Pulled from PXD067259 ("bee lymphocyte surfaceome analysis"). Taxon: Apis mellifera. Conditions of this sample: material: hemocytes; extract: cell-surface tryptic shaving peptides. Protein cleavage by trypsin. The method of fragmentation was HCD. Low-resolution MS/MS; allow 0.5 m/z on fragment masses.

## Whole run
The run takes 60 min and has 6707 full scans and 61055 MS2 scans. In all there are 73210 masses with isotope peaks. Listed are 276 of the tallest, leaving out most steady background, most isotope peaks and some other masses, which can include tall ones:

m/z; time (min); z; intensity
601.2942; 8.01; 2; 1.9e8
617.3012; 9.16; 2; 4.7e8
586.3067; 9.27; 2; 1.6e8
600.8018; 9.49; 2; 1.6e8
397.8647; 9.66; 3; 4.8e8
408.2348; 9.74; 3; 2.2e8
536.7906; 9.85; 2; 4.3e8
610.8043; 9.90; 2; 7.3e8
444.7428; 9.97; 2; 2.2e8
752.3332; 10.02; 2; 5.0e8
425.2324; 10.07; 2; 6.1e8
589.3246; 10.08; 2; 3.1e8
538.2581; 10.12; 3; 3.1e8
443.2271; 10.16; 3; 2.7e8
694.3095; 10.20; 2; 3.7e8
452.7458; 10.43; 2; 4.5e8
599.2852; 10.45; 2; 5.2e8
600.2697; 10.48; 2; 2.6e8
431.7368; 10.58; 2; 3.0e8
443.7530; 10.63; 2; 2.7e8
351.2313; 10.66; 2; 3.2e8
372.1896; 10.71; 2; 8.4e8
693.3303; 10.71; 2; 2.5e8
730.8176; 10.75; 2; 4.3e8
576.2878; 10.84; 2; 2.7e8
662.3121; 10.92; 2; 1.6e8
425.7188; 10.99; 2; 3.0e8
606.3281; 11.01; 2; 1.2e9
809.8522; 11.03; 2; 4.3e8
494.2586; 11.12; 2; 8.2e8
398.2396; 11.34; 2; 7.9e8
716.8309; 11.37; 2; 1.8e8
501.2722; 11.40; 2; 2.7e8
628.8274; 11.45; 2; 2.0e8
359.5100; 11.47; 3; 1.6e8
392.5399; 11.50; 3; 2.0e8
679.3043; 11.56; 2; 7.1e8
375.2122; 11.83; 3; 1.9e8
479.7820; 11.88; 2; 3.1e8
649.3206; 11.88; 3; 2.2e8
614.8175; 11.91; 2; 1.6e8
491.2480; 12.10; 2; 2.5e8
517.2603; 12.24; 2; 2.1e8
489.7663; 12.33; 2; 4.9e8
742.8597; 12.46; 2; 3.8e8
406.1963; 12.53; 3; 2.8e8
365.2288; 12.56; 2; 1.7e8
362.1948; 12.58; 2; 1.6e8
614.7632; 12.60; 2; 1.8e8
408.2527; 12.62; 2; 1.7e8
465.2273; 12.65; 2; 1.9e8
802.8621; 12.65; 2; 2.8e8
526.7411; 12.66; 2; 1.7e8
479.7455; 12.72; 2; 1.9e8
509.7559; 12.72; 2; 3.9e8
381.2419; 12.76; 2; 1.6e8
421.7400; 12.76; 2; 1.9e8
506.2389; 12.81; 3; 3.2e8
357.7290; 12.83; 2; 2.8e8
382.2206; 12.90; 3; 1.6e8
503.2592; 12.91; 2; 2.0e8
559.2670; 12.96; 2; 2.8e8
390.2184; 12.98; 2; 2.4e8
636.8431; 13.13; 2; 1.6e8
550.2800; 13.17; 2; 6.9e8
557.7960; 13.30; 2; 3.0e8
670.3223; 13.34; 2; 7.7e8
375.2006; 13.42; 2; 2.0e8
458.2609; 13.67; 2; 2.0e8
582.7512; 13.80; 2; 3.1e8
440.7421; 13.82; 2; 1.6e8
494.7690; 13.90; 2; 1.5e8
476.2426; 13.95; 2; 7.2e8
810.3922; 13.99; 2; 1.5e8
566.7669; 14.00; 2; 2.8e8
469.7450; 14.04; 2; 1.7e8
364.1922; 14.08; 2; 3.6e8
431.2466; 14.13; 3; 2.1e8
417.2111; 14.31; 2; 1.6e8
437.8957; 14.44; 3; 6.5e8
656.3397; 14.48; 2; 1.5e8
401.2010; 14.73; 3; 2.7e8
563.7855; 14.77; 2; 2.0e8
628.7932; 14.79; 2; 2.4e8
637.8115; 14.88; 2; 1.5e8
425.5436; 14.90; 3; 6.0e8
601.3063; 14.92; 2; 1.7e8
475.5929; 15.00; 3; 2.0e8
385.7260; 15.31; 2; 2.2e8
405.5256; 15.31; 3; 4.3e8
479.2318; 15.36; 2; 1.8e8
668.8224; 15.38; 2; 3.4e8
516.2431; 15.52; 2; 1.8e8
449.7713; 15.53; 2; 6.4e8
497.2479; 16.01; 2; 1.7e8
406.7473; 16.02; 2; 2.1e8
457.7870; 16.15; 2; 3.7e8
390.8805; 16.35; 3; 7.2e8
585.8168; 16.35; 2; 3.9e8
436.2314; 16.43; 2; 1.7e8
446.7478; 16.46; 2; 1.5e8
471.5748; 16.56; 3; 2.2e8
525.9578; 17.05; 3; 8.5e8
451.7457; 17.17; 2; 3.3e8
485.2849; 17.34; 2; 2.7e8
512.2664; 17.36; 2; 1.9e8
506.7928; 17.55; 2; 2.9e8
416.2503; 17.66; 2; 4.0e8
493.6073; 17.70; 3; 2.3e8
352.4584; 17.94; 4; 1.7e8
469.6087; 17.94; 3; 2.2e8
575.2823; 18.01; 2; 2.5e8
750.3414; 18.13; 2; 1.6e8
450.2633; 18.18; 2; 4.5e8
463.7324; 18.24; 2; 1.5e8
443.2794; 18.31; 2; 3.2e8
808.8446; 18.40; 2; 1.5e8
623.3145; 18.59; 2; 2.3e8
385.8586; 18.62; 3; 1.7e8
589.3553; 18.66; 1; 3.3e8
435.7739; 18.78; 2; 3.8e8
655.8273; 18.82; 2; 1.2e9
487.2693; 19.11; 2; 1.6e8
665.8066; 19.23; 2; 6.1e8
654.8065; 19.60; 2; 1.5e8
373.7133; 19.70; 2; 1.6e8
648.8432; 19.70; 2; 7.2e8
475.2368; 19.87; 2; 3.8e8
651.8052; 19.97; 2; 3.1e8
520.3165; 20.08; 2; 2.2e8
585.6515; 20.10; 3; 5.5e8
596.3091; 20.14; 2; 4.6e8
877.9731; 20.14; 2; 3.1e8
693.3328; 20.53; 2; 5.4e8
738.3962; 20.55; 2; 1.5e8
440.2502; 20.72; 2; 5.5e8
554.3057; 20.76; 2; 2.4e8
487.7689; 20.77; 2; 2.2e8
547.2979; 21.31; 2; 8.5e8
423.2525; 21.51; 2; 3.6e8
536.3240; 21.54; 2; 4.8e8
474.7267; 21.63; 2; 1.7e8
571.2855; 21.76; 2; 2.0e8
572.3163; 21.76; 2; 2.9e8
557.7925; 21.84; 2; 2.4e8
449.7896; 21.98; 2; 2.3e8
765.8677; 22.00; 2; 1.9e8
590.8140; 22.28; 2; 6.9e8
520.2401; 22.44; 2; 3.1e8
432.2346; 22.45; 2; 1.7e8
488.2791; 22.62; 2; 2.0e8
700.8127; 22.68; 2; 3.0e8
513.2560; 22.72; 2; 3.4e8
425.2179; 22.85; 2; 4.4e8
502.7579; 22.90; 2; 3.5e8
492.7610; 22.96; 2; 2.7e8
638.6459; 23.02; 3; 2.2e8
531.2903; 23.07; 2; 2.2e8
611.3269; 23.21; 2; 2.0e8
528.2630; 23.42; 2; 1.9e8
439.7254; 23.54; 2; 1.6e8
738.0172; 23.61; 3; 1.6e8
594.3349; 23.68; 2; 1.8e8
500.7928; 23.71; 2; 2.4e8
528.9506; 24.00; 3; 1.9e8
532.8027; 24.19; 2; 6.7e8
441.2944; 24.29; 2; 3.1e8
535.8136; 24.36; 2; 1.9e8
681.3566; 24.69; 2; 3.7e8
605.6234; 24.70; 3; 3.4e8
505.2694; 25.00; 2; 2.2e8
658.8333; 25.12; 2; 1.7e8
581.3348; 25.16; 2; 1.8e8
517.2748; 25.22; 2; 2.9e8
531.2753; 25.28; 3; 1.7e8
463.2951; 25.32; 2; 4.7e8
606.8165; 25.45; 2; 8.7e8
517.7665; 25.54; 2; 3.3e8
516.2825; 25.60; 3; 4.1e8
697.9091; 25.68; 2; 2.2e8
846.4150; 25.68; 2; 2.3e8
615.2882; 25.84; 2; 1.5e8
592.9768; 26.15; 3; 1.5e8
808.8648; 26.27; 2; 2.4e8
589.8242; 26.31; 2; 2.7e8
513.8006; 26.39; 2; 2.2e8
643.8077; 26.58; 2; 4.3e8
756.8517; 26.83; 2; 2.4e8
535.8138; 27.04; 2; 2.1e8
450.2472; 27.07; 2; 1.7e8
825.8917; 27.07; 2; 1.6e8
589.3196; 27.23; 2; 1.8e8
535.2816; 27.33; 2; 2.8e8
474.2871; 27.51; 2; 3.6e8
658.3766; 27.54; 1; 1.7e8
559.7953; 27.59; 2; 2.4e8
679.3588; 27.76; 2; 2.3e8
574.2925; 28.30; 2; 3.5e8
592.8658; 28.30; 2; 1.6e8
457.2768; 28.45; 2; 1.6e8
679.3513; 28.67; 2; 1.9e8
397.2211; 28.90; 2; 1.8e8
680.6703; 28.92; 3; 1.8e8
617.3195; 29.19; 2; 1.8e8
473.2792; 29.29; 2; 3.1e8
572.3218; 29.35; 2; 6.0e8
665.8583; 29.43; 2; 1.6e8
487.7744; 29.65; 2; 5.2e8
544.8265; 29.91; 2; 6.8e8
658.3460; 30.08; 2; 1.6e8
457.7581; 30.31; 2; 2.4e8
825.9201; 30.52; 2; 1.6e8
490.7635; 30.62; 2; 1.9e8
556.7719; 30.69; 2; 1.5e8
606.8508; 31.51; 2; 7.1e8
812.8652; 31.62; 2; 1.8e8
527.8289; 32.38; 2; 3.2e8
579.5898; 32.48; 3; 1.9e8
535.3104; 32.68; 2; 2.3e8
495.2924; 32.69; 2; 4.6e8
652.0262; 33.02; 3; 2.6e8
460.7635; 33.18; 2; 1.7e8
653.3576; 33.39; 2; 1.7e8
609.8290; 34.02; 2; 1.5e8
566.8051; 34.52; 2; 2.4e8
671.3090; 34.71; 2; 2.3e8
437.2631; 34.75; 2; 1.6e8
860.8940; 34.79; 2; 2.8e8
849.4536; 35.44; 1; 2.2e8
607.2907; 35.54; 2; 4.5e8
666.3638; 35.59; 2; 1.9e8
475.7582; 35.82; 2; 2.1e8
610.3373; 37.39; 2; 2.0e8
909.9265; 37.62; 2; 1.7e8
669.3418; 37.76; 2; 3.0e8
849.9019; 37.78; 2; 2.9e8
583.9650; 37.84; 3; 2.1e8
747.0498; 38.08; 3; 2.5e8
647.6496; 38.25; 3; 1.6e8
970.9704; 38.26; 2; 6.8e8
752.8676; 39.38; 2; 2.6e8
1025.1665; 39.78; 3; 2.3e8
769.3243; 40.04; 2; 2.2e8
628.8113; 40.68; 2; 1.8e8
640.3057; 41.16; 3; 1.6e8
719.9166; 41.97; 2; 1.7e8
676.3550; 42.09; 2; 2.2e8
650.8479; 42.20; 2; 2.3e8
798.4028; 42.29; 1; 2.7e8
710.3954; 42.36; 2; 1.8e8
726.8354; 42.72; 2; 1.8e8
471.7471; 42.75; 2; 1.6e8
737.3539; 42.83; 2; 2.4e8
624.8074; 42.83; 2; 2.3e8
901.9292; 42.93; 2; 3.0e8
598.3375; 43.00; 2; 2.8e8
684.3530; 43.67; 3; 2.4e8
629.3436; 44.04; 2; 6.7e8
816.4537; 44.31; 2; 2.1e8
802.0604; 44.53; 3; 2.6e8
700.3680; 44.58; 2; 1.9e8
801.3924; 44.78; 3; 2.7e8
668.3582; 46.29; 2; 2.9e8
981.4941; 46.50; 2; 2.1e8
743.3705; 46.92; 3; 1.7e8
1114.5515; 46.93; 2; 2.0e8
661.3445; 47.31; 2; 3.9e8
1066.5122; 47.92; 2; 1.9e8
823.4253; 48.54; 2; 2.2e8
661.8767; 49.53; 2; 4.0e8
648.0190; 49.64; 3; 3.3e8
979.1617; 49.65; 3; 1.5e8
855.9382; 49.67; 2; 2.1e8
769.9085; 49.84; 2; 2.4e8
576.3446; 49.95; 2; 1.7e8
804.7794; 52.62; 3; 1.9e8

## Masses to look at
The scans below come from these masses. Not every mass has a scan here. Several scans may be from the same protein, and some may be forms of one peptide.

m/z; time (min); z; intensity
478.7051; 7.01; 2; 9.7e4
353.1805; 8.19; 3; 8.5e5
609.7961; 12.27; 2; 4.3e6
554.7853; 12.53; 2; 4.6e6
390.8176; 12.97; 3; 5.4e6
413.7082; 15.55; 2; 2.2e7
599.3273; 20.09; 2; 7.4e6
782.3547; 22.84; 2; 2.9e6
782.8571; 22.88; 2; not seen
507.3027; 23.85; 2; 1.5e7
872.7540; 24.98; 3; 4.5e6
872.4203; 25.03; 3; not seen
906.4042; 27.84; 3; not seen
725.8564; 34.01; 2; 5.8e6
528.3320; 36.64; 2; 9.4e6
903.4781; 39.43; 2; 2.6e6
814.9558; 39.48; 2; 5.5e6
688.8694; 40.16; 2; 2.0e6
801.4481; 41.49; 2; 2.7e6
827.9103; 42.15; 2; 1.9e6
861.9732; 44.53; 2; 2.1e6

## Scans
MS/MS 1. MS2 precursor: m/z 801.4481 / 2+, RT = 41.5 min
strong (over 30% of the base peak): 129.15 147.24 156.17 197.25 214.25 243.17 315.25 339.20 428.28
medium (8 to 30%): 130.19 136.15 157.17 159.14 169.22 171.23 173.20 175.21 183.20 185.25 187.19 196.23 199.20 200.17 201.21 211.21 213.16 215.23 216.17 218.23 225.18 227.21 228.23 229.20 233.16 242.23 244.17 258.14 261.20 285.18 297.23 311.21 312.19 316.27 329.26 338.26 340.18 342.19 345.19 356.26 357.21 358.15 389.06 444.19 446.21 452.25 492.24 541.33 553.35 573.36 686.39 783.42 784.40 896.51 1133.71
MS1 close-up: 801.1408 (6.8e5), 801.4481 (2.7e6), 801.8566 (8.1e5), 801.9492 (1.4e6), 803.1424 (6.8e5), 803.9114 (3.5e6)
Ion assignments:
147.24: y1+ +K
218.23: y2+ +A
315.25: y3+ +P
428.28: y4+ +L
541.33: y5+ +I
1133.71: y10+
242.23: b2+ +QI
356.26: b3+ +N
129.15: y1-H2O+
200.17: y2-H2O+
201.21: y2-NH3+
297.23: y3-H2O+
225.18: b2-NH3+
338.26: b3-H2O+
339.20: b3-NH3+
452.25: b4-NH3+
553.35: b5-NH3+
896.51: b8-H2O+
214.25: a2+
Best match: QINLTSQEFILPAK - 99%
From: MATH and LRR domain-containing protein PFE0570w (409395, A0A7M7GS72)

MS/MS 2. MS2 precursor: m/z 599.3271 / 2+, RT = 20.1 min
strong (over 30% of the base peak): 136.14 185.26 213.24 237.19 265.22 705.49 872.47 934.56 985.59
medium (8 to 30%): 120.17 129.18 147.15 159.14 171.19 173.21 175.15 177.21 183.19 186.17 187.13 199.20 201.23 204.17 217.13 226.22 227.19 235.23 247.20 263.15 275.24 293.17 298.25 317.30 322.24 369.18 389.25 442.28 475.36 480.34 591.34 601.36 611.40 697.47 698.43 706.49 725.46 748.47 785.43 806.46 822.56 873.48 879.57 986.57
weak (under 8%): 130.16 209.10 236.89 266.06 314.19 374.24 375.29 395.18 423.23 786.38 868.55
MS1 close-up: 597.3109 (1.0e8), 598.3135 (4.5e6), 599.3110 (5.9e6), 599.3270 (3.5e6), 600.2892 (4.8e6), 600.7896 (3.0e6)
Ion assignments:
175.15: y1+ +R
322.24: y2+ +F
423.23: y3+ +T
611.40: y5+ +TS
698.43: y6+ +S
785.43: y7+ +S
872.47: y8+ +S
985.59: y9+ +L
213.24: b2+ +VI
395.18: b4-H2O+
185.26: a2+
298.25: a3+
120.17: Imm-F
786.38: y7+ 13C
873.48: y8+ 13C
986.57: y9+ 13C
Best match: VILSSSTSTFR - 99%
From: Lambda crystallin-like protein (406119, A0A7M6UCJ0)

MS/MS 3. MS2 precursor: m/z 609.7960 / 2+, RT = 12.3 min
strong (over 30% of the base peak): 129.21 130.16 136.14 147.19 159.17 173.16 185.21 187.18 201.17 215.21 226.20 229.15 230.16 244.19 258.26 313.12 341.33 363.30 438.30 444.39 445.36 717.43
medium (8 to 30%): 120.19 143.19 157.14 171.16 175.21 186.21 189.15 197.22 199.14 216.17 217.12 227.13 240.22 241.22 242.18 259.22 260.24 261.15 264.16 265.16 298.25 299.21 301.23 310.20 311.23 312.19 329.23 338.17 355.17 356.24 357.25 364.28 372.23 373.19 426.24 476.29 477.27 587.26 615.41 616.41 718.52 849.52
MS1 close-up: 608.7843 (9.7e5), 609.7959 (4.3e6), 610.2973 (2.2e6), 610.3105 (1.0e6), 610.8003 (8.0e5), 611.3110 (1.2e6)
Ion assignments:
147.19: y1+ +K
363.30: y3+ +SE
476.29: y4+ +I
717.43: y6+ +IQ
244.19: b2+ +EN
615.41: b5+ +EEI
129.21: y1-H2O+
226.20: b2-H2O+
355.17: b3-H2O+
Best match: ENEEIQISEK - 99%
From: MATH and LRR domain-containing protein PFE0570w (409395, A0A7M7GS72)

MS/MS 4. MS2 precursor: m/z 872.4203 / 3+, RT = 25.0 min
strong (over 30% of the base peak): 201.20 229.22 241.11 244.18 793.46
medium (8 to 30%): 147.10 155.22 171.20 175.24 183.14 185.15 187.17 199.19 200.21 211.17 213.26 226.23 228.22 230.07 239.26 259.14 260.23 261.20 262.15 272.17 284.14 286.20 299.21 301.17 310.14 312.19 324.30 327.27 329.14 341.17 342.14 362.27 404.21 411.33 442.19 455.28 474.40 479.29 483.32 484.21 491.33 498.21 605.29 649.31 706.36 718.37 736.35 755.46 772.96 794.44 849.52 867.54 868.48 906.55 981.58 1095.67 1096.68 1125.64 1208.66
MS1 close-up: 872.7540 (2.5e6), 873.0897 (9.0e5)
Ion assignments:
147.10: y1+ +K
261.20: y2+ +N
362.27: y3+ +T
491.33: y4+ +E
605.29: y5+ +N
706.36: y6+ +T
793.46: y7+ +S
906.55: y8+ +I
229.22: b2+ +EV
867.54: b8+
981.58: b9+ +N
1095.67: b10+ +N
1208.66: b11+ +I
244.18: y2-NH3+
211.17: b2-H2O+
324.30: b3-H2O+
411.33: b4-H2O+
849.52: b8-H2O+
201.20: a2+
794.44: y7+ 13C
868.48: b8+ 13C
1096.68: b10+ 13C
Best match: EVISSTHINNIEEENISTNETNK - 99%
From: MATH and LRR domain-containing protein PFE0570w (409395, A0A7M7GS72)

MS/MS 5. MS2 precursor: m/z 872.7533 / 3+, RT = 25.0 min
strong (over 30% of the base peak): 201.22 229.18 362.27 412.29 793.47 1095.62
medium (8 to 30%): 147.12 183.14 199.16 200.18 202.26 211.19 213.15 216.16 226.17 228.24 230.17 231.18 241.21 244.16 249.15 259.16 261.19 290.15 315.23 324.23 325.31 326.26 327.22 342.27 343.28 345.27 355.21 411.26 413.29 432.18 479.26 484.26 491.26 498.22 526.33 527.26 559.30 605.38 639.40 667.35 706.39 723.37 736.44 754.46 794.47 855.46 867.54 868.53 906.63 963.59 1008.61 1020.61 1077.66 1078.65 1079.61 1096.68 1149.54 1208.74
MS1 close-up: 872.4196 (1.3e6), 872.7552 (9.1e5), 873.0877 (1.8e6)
Ion assignments:
147.12: y1+ +K
261.19: y2+ +N
362.27: y3+ +T
491.26: y4+ +E
605.38: y5+ +N
706.39: y6+ +T
793.47: y7+ +S
906.63: y8+ +I
1020.61: y9+ +N
1149.54: y10+ +E
667.35: y17+++
229.18: b2+ +EV
342.27: b3+ +I
754.46: b7+
867.54: b8+ +I
1095.62: b10+ +NN
1208.74: b11+ +I
855.46: b15++
244.16: y2-NH3+
345.27: y3-NH3+
211.19: b2-H2O+
324.23: b3-H2O+
411.26: b4-H2O+
736.44: b7-H2O+
963.59: b9-H2O+
201.22: a2+
794.47: y7+ 13C
868.53: b8+ 13C
1096.68: b10+ 13C
Best match: EVISSTHINNIEEENISTNETNK with an M+1 precursor - 99%
From: MATH and LRR domain-containing protein PFE0570w (409395, A0A7M7GS72)

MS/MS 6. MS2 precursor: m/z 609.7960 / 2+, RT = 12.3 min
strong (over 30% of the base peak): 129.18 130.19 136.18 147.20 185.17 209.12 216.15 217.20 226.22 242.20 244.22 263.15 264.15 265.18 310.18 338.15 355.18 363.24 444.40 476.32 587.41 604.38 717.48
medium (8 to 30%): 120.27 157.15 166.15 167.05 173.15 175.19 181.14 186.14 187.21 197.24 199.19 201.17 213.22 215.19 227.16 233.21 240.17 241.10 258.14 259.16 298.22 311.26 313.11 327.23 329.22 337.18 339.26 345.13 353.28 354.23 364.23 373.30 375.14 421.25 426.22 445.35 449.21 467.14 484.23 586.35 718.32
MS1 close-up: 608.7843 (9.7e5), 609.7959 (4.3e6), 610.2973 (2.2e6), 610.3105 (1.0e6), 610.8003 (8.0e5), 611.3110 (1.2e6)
The same precursor as scan 3 and at about the same time. The peaks in common include scan 3's b2+, y1+, y3+, y4+ and y6+.
Ion assignments:
147.20: y1+ +K
363.24: y3+ +SE
476.32: y4+ +I
604.38: y5+ +Q
717.48: y6+ +I
244.22: b2+ +EN
373.30: b3+ +E
129.18: y1-H2O+
586.35: y5-H2O+
355.18: b3-H2O+
484.23: b4-H2O+
216.15: a2+
345.13: a3+ or y3-H2O+
364.23: y3+ 13C
718.32: y6+ 13C
Best match: ENEEIQISEK - 99%
From: MATH and LRR domain-containing protein PFE0570w (409395, A0A7M7GS72)

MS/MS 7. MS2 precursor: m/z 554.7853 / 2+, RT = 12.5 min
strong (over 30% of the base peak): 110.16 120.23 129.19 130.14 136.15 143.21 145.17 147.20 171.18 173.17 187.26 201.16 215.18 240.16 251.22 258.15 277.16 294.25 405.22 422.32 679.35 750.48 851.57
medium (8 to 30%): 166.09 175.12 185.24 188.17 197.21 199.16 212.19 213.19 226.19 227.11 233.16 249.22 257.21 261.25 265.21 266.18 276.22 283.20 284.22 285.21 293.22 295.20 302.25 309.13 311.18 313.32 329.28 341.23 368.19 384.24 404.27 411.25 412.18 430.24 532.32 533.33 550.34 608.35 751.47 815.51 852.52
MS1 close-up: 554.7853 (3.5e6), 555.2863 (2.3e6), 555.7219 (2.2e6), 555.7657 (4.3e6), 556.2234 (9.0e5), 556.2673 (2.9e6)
Ion assignments:
147.20: y1+ +K
294.25: y2+ +F
422.32: y3+ +Q
550.34: y4+ +Q
679.35: y5+ +E
750.48: y6+ +A
851.57: y7+ +T
145.17: b2+ +GS
258.15: b3+ +L
430.24: b5+ +TA
815.51: b8+ +EQQ
129.19: y1-H2O+
276.22: y2-H2O+
404.27: y3-H2O+
532.32: y4-H2O+
533.33: y4-NH3+
240.16: b3-H2O+
341.23: b4-H2O+
120.23: Imm-F
751.47: y6+ 13C
852.52: y7+ 13C
Best match: GSLTAEQQFK - 99%
From: Lambda crystallin-like protein (406119, A0A7M6UCJ0)

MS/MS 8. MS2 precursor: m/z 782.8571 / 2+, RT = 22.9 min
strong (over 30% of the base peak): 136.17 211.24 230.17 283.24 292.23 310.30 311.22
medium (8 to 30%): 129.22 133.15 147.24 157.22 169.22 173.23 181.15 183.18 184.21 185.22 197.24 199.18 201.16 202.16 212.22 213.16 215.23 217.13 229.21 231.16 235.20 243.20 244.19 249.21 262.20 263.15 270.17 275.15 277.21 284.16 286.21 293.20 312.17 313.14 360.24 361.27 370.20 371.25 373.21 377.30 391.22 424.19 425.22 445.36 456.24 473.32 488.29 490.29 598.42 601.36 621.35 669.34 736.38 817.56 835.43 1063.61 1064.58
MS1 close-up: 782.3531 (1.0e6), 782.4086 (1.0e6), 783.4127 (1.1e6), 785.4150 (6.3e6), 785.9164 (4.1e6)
Ion assignments:
147.24: y1+ +K
262.20: y2+ +D
391.22: y3+ +E
621.35: y5+ +TE
736.38: y6+ +D
835.43: y7+ +V
1063.61: y9+ +DL
230.17: b2+ +ND
129.22: y1-H2O+
373.21: y3-H2O+
213.16: b2-NH3+
370.20: b4-H2O+
598.42: b6-H2O+
202.16: a2+
360.24: a4+
473.32: a5+
1064.58: y9+ 13C
Best match: NDTGIDLVDTEEDK with an M+1 precursor - 99%
From: MATH and LRR domain-containing protein PFE0570w (409395, A0A7M7GS72)

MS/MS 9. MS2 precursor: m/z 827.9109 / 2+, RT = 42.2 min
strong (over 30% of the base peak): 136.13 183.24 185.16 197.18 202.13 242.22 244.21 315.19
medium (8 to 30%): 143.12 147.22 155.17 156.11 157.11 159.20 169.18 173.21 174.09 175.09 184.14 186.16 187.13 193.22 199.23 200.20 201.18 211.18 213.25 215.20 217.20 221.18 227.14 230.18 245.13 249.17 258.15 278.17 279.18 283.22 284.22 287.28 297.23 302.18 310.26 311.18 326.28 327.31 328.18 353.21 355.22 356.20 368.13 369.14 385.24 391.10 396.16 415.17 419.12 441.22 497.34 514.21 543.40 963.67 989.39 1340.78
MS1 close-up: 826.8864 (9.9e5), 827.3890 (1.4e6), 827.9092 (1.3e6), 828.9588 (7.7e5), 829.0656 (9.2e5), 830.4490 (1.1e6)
Ion assignments:
147.22: y1+ +K
244.21: y2+ +P
497.34: y5+ +GPV
963.67: y9+
1340.78: y12+ +YDV
202.13: b2+ +NS
315.19: b3+ +I
227.14: y2-NH3+
326.28: y3-NH3+
185.16: b2-NH3+
297.23: b3-H2O+
287.28: a3+
136.13: Imm-Y
Best match: NSIYDVSMTFGPVPK - 90%
From: Lambda crystallin-like protein (406119, A0A7M6UCJ0)

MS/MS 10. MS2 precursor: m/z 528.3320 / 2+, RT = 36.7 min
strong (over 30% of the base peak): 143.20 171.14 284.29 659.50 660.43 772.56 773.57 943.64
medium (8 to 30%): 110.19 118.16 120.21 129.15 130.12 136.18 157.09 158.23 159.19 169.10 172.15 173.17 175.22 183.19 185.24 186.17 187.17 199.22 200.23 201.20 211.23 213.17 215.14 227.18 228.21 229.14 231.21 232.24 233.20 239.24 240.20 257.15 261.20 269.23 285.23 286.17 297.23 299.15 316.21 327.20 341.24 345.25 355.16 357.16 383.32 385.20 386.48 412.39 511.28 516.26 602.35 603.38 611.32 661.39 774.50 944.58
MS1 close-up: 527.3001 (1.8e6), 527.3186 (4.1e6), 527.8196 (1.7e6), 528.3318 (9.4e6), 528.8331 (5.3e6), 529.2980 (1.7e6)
Ion assignments:
175.22: y1+ +R
232.24: y2+ +G
345.25: y3+ +I
602.35: y6+ +SGL
659.50: y7+ +G
772.56: y8+ +I
171.14: b2+ +IG
284.29: b3+ +I
143.20: a2+
Best match: IGIIGSGLIGR - 99%
From: Lambda crystallin-like protein (406119, A0A7M6UCJ0)

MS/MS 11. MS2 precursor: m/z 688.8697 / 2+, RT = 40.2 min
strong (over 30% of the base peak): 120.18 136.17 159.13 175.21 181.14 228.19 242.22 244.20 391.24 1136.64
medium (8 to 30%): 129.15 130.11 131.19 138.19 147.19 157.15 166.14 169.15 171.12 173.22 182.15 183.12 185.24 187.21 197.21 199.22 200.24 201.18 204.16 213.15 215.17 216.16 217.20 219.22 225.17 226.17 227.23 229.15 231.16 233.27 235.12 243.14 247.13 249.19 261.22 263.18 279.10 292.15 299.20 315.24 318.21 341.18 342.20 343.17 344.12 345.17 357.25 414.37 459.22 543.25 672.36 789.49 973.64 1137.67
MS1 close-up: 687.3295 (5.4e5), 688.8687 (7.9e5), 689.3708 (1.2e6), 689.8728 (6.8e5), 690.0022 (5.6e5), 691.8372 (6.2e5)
Ion assignments:
175.21: y1+ +R
242.22: b2+ +IQ
157.15: y1-H2O+
343.17: y2-H2O+
543.25: y4-H2O+
225.17: b2-NH3+
459.22: b4-NH3+
136.17: Imm-Y
159.13: Imm-W
Best match: IQYAILNEAWR - 60%; alternatively anything else - 40%
From: Lambda crystallin-like protein (406119, A0A7M6UCJ0), if the peptide is right

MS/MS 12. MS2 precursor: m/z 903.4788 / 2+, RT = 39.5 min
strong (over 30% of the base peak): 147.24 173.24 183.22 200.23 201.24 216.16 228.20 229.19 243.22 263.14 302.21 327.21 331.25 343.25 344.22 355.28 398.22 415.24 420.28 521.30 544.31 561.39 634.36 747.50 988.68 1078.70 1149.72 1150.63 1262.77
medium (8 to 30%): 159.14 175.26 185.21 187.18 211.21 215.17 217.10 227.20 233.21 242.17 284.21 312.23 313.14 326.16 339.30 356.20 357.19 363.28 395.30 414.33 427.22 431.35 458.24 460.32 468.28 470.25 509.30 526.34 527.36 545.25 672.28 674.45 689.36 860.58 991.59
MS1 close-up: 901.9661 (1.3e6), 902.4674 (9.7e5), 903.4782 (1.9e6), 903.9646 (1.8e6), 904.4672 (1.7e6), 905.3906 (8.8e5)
Ion assignments:
147.24: y1+ +K
331.25: y3+ +AL
460.32: y4+ +E
561.39: y5+ +T
674.45: y6+ +I
991.59: y9+ +STE
1078.70: y10+ +S
1149.72: y11+ +A
1262.77: y12+ +I
201.24: b2+ +SL
302.21: b3+ +T
544.31: b5+ +NQ
242.17: y2-H2O+
183.22: b2-H2O+
284.21: b3-H2O+
398.22: b4-H2O+
526.34: b5-H2O+
527.36: b5-NH3+
173.24: a2+
545.25: b5+ 13C
1150.63: y11+ 13C
Best match: SLTNQIASSTEITEALK - 99%
From: MATH and LRR domain-containing protein PFE0570w (409395, A0A7M7GS72)

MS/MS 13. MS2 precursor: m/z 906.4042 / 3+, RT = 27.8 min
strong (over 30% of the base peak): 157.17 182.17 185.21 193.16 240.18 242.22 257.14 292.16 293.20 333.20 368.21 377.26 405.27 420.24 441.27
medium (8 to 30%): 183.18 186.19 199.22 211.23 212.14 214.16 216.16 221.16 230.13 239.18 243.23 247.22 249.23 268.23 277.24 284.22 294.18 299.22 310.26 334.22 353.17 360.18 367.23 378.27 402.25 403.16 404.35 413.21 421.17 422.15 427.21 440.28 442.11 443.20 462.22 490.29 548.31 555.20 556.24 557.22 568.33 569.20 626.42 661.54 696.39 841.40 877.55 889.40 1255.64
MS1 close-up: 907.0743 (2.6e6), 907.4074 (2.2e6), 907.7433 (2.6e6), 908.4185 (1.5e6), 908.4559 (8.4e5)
Ion assignments: none made
Best match: no confident match

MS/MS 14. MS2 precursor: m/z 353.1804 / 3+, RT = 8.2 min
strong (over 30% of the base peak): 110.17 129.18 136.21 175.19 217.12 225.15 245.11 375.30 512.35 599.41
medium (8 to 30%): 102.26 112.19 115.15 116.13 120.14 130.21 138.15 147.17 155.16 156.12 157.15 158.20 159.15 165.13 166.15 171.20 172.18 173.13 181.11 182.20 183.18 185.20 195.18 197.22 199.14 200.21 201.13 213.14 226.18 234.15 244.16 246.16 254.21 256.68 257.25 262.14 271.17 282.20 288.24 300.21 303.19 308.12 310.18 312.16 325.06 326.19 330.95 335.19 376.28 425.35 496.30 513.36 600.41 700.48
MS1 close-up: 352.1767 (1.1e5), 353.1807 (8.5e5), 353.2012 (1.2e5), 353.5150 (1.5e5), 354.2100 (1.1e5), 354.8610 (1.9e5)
Ion assignments:
175.19: y1+ +R
288.24: y2+ +L
375.30: y3+ +S
512.35: y4+ +H
256.68: y4++
599.41: y5+ +S
300.21: y5++
700.48: y6+ +T
158.20: y1-NH3+
110.17: Imm-H
376.28: y3+ 13C
513.36: y4+ 13C
600.41: y5+ 13C
Best match: IDETSHSLR - 99%
From: MATH and LRR domain-containing protein PFE0570w (409395, A0A7M7GS72)

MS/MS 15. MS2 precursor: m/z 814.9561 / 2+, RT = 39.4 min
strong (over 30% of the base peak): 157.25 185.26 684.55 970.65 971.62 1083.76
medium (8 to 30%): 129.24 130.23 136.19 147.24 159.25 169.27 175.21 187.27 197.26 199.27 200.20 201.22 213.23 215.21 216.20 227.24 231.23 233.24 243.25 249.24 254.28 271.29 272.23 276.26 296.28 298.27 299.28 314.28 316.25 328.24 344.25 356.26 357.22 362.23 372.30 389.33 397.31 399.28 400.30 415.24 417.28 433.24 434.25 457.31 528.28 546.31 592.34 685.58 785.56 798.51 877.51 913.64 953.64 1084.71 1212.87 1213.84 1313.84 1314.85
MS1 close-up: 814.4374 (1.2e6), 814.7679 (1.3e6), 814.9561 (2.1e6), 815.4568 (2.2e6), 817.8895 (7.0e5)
Ion assignments:
175.21: y1+ +R
276.26: y2+ +T
389.33: y3+ +L
684.55: y6+ +PVV
785.56: y7+ +T
913.64: y8+ +Q
970.65: y9+ +G
1083.76: y10+ +I
1212.87: y11+ +E
1313.84: y12+ +T
185.26: b2+ +AI
316.25: b3+ +M
417.28: b4+ +T
546.31: b5+ +E
372.30: y3-NH3+
953.64: y9-NH3+
298.27: b3-H2O+
399.28: b4-H2O+
528.28: b5-H2O+
157.25: a2+
685.58: y6+ 13C
971.62: y9+ 13C
1084.71: y10+ 13C
1213.84: y11+ 13C
1314.85: y12+ 13C
Best match: AIMTEIGQTPVVLTR - 99%
From: Lambda crystallin-like protein (406119, A0A7M6UCJ0)

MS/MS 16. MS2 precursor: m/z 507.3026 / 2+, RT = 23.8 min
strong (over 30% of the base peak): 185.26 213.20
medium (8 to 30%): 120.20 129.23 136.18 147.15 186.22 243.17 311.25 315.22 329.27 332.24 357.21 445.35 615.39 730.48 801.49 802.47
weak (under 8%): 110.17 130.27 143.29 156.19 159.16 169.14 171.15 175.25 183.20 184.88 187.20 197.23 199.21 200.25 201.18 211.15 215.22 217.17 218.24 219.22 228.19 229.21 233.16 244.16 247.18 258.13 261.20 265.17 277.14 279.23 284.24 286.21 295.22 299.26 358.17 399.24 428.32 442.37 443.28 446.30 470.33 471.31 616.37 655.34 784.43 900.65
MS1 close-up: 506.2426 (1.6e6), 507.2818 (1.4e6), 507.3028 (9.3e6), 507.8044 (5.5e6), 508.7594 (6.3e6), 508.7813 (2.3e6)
Ion assignments:
147.15: y1+ +K
218.24: y2+ +A
332.24: y3+ +N
445.35: y4+ +L
615.39: y6+ +GI
730.48: y7+ +D
801.49: y8+ +A
900.65: y9+ +V
213.20: b2+ +LV
284.24: b3+ +A
399.24: b4+ +D
129.23: y1-H2O+
201.18: y2-NH3+
315.22: y3-NH3+
784.43: y8-NH3+
185.26: a2+
446.30: y4+ 13C
616.37: y6+ 13C
802.47: y8+ 13C
Best match: LVADGILNAK - 99%
From: Lambda crystallin-like protein (406119, A0A7M6UCJ0)

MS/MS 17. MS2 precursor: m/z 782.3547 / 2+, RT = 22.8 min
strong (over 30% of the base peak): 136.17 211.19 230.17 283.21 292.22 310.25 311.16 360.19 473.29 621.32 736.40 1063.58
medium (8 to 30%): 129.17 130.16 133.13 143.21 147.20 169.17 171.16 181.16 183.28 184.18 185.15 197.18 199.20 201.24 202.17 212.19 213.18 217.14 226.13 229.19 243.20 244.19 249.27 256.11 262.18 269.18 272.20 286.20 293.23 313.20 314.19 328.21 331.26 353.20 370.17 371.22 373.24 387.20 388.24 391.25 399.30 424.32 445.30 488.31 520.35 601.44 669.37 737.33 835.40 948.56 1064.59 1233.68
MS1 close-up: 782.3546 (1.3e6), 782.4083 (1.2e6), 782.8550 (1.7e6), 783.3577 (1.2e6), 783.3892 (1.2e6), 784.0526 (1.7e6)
Ion assignments:
147.20: y1+ +K
262.18: y2+ +D
391.25: y3+ +E
520.35: y4+ +E
621.32: y5+ +T
736.40: y6+ +D
835.40: y7+ +V
948.56: y8+ +L
1063.58: y9+ +D
1233.68: y11+ +GI
230.17: b2+ +ND
331.26: b3+ +T
388.24: b4+ +G
129.17: y1-H2O+
244.19: y2-H2O+
373.24: y3-H2O+
213.18: b2-NH3+
313.20: b3-H2O+
370.17: b4-H2O+
360.19: a4+
473.29: a5+
737.33: y6+ 13C
1064.59: y9+ 13C
Best match: NDTGIDLVDTEEDK - 99%
From: MATH and LRR domain-containing protein PFE0570w (409395, A0A7M7GS72)

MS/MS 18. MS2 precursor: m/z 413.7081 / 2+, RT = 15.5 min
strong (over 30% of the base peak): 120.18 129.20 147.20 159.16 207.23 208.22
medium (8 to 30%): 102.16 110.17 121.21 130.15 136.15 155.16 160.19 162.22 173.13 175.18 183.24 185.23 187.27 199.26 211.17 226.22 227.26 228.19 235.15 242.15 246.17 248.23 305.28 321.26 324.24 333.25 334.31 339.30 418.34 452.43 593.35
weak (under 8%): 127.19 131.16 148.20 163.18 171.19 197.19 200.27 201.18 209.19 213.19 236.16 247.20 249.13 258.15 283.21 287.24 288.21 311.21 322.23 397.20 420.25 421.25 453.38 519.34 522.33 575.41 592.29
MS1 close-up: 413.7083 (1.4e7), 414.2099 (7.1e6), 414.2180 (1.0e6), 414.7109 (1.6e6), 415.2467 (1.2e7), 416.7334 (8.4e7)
Ion assignments: none made
Best match: no peptide assigned

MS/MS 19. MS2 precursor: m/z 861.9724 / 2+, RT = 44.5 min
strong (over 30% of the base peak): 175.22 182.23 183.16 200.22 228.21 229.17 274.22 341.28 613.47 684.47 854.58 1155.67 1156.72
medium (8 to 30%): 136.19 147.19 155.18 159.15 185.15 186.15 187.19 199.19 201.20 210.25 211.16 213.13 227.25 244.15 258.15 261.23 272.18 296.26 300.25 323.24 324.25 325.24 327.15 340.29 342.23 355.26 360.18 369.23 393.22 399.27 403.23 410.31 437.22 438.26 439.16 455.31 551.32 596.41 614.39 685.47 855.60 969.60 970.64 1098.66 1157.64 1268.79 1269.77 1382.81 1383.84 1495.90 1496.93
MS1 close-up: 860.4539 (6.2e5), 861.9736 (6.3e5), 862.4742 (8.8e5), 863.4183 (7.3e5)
Ion assignments:
175.22: y1+ +R
274.22: y2+ +V
403.23: y3+ +E
613.47: y5+ +PL
684.47: y6+ +A
854.58: y8+ +GI
969.60: y9+ +D
1098.66: y10+ +E
1155.67: y11+ +G
1268.79: y12+ +L
1382.81: y13+ +N
1495.90: y14+ +L
228.21: b2+ +QV
341.28: b3+ +L
455.31: b4+ +N
596.41: y5-NH3+
210.25: b2-H2O+
323.24: b3-H2O+
324.25: b3-NH3+
437.22: b4-H2O+
438.26: b4-NH3+
551.32: b5-NH3+
200.22: a2+
614.39: y5+ 13C
685.47: y6+ 13C
855.60: y8+ 13C
970.64: y9+ 13C
1156.72: y11+ 13C
1269.77: y12+ 13C
1383.84: y13+ 13C
1496.93: y14+ 13C
Best match: QVLNLGEDGIAPLEVR - 99%
From: Selenium-binding protein 1-like (LOC551434, A0A7M6UQ09)

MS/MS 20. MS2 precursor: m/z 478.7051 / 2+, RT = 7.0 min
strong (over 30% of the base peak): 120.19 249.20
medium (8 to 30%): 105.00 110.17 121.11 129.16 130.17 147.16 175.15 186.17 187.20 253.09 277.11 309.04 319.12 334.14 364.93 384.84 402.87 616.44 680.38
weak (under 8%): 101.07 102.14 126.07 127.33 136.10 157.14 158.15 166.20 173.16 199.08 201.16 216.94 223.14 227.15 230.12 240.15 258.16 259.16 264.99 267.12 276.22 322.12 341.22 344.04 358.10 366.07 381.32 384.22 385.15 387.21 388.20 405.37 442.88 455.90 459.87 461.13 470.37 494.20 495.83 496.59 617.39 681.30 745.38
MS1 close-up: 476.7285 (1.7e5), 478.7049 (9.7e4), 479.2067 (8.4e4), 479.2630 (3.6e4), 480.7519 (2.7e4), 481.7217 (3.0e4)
Ion assignments:
147.16: y1+ +K
276.22: y2+ +E
494.20: y4+ +M[Oxidation]A
680.38: y6+ +GE
277.11: b2+ +FE
334.14: b3+ +G
129.16: y1-H2O+
130.17: y1-NH3+
258.16: y2-H2O+
249.20: a2+
Best match: FEGEM[Oxidation]AEK - 99%
From: Lambda crystallin-like protein (406119, A0A7M6UCJ0)

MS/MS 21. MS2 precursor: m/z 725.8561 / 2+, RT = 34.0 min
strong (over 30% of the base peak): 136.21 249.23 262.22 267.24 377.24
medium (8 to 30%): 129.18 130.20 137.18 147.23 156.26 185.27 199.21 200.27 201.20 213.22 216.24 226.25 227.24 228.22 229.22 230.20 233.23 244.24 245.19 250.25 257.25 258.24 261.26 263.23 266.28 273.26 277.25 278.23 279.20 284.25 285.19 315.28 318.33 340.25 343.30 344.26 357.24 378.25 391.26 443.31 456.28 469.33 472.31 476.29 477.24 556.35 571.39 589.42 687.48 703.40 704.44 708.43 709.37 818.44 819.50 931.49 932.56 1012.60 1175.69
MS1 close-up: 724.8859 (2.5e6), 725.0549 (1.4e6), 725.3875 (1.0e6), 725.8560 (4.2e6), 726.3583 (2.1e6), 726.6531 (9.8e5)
Ion assignments:
147.23: y1+ +K
262.22: y2+ +D
377.24: y3+ +D
476.29: y4+ +V
589.42: y5+ +L
703.40: y6+ +N
818.44: y7+ +D
931.49: y8+ +L
277.25: b2+ +LY
391.26: b3+ +N
129.18: y1-H2O+
244.24: y2-H2O+
571.39: y5-H2O+
249.23: a2+
136.21: Imm-Y
Best match: LYNELDNLVDDK - 99%
From: Lambda crystallin-like protein (406119, A0A7M6UCJ0)

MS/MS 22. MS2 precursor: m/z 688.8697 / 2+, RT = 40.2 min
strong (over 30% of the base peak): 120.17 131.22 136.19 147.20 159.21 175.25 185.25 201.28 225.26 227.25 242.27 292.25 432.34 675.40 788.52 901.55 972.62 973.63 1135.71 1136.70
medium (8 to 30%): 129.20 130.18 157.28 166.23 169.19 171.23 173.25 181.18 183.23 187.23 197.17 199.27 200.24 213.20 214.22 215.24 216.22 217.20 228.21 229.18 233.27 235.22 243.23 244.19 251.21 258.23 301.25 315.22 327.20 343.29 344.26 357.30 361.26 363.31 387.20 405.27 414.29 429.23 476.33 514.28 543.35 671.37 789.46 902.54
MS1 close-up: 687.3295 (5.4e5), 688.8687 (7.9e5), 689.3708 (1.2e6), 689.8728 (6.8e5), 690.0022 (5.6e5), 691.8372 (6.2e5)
Ion assignments:
175.25: y1+ +R
361.26: y2+ +W
432.34: y3+ +A
675.40: y5+ +NE
788.52: y6+ +L
901.55: y7+ +I
972.62: y8+ +A
1135.71: y9+ +Y
242.27: b2+ +IQ
405.27: b3+ +Y
476.33: b4+ +A
157.28: y1-H2O+
343.29: y2-H2O+
344.26: y2-NH3+
414.29: y3-H2O+
543.35: y4-H2O+
225.26: b2-NH3+
387.20: b3-H2O+
136.19: Imm-Y
159.21: Imm-W
789.46: y6+ 13C
902.54: y7+ 13C
973.63: y8+ 13C
1136.70: y9+ 13C
Best match: IQYAILNEAWR - 99%
From: Lambda crystallin-like protein (406119, A0A7M6UCJ0)

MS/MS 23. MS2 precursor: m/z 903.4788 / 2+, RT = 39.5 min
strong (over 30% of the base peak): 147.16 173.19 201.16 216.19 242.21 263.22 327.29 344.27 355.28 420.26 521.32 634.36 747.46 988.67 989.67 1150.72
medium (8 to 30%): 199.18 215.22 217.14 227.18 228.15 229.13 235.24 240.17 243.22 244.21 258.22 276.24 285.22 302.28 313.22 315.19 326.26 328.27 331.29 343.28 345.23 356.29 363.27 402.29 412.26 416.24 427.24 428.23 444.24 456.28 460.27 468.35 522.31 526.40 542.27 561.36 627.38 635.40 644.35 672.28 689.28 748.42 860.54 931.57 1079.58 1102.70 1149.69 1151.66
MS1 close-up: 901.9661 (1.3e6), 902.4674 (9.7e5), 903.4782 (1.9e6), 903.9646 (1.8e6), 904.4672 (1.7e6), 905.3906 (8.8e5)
Same precursor as scan 12 and at about the same time. Shared peaks include that scan's b2+, b3+, y1+, y3+, y4+, y5+ and y11+.
Ion assignments:
147.16: y1+ +K
331.29: y3+ +AL
460.27: y4+ +E
561.36: y5+ +T
1149.69: y11+
201.16: b2+ +SL
302.28: b3+ +T
416.24: b4+ +N
242.21: y2-H2O+
313.22: y3-H2O+
526.40: b5-H2O+
173.19: a2+
Best match: SLTNQIASSTEITEALK - 90%
From: MATH and LRR domain-containing protein PFE0570w (409395, A0A7M7GS72)

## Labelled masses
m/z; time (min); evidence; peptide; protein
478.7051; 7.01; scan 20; FEGEM[Oxidation]AEK; Lambda crystallin-like protein (A0A7M6UCJ0)
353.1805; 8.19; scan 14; IDETSHSLR; MATH and LRR domain-containing protein PFE0570w (A0A7M7GS72)
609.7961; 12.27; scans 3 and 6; ENEEIQISEK; MATH and LRR domain-containing protein PFE0570w (A0A7M7GS72)
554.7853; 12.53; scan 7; GSLTAEQQFK; Lambda crystallin-like protein (A0A7M6UCJ0)
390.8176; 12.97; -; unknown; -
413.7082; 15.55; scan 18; unknown; -
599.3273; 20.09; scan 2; VILSSSTSTFR; Lambda crystallin-like protein (A0A7M6UCJ0)
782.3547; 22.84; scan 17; NDTGIDLVDTEEDK; MATH and LRR domain-containing protein PFE0570w (A0A7M7GS72)
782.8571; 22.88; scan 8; NDTGIDLVDTEEDK with an M+1 precursor; MATH and LRR domain-containing protein PFE0570w (A0A7M7GS72)
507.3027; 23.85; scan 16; LVADGILNAK; Lambda crystallin-like protein (A0A7M6UCJ0)
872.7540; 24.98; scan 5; EVISSTHINNIEEENISTNETNK with an M+1 precursor; MATH and LRR domain-containing protein PFE0570w (A0A7M7GS72)
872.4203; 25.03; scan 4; EVISSTHINNIEEENISTNETNK; MATH and LRR domain-containing protein PFE0570w (A0A7M7GS72)
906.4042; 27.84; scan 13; unknown; -
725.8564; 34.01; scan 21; LYNELDNLVDDK; Lambda crystallin-like protein (A0A7M6UCJ0)
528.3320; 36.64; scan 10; IGIIGSGLIGR; Lambda crystallin-like protein (A0A7M6UCJ0)
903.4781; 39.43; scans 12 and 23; SLTNQIASSTEITEALK; MATH and LRR domain-containing protein PFE0570w (A0A7M7GS72)
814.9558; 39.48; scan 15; AIMTEIGQTPVVLTR; Lambda crystallin-like protein (A0A7M6UCJ0)
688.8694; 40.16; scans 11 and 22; IQYAILNEAWR; Lambda crystallin-like protein (A0A7M6UCJ0)
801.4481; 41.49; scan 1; QINLTSQEFILPAK; MATH and LRR domain-containing protein PFE0570w (A0A7M7GS72)
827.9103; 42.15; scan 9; NSIYDVSMTFGPVPK; Lambda crystallin-like protein (A0A7M6UCJ0)
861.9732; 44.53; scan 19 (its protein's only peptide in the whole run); QVLNLGEDGIAPLEVR; Selenium-binding protein 1-like (A0A7M6UQ09) (rests on one peptide)

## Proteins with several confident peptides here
- Scans 1, 3, 4, 5, 6, 8, 12, 14, 17 and 23: 6 peptides of MATH and LRR domain-containing protein PFE0570w (409395, A0A7M7GS72). These scans cover residues 374-396, 481-490, 553-569, 1060-1073, 1114-1122 and 1147-1160 of its 1552 residues.
- Scans 2, 7, 9, 10, 15, 16, 20, 21 and 22: 9 peptides of Lambda crystallin-like protein (406119, A0A7M6UCJ0). These scans cover residues 8-18, 63-72, 104-126, 173-187, 197-217 and 256-278 of its 317 residues. Scan 11 may belong here too.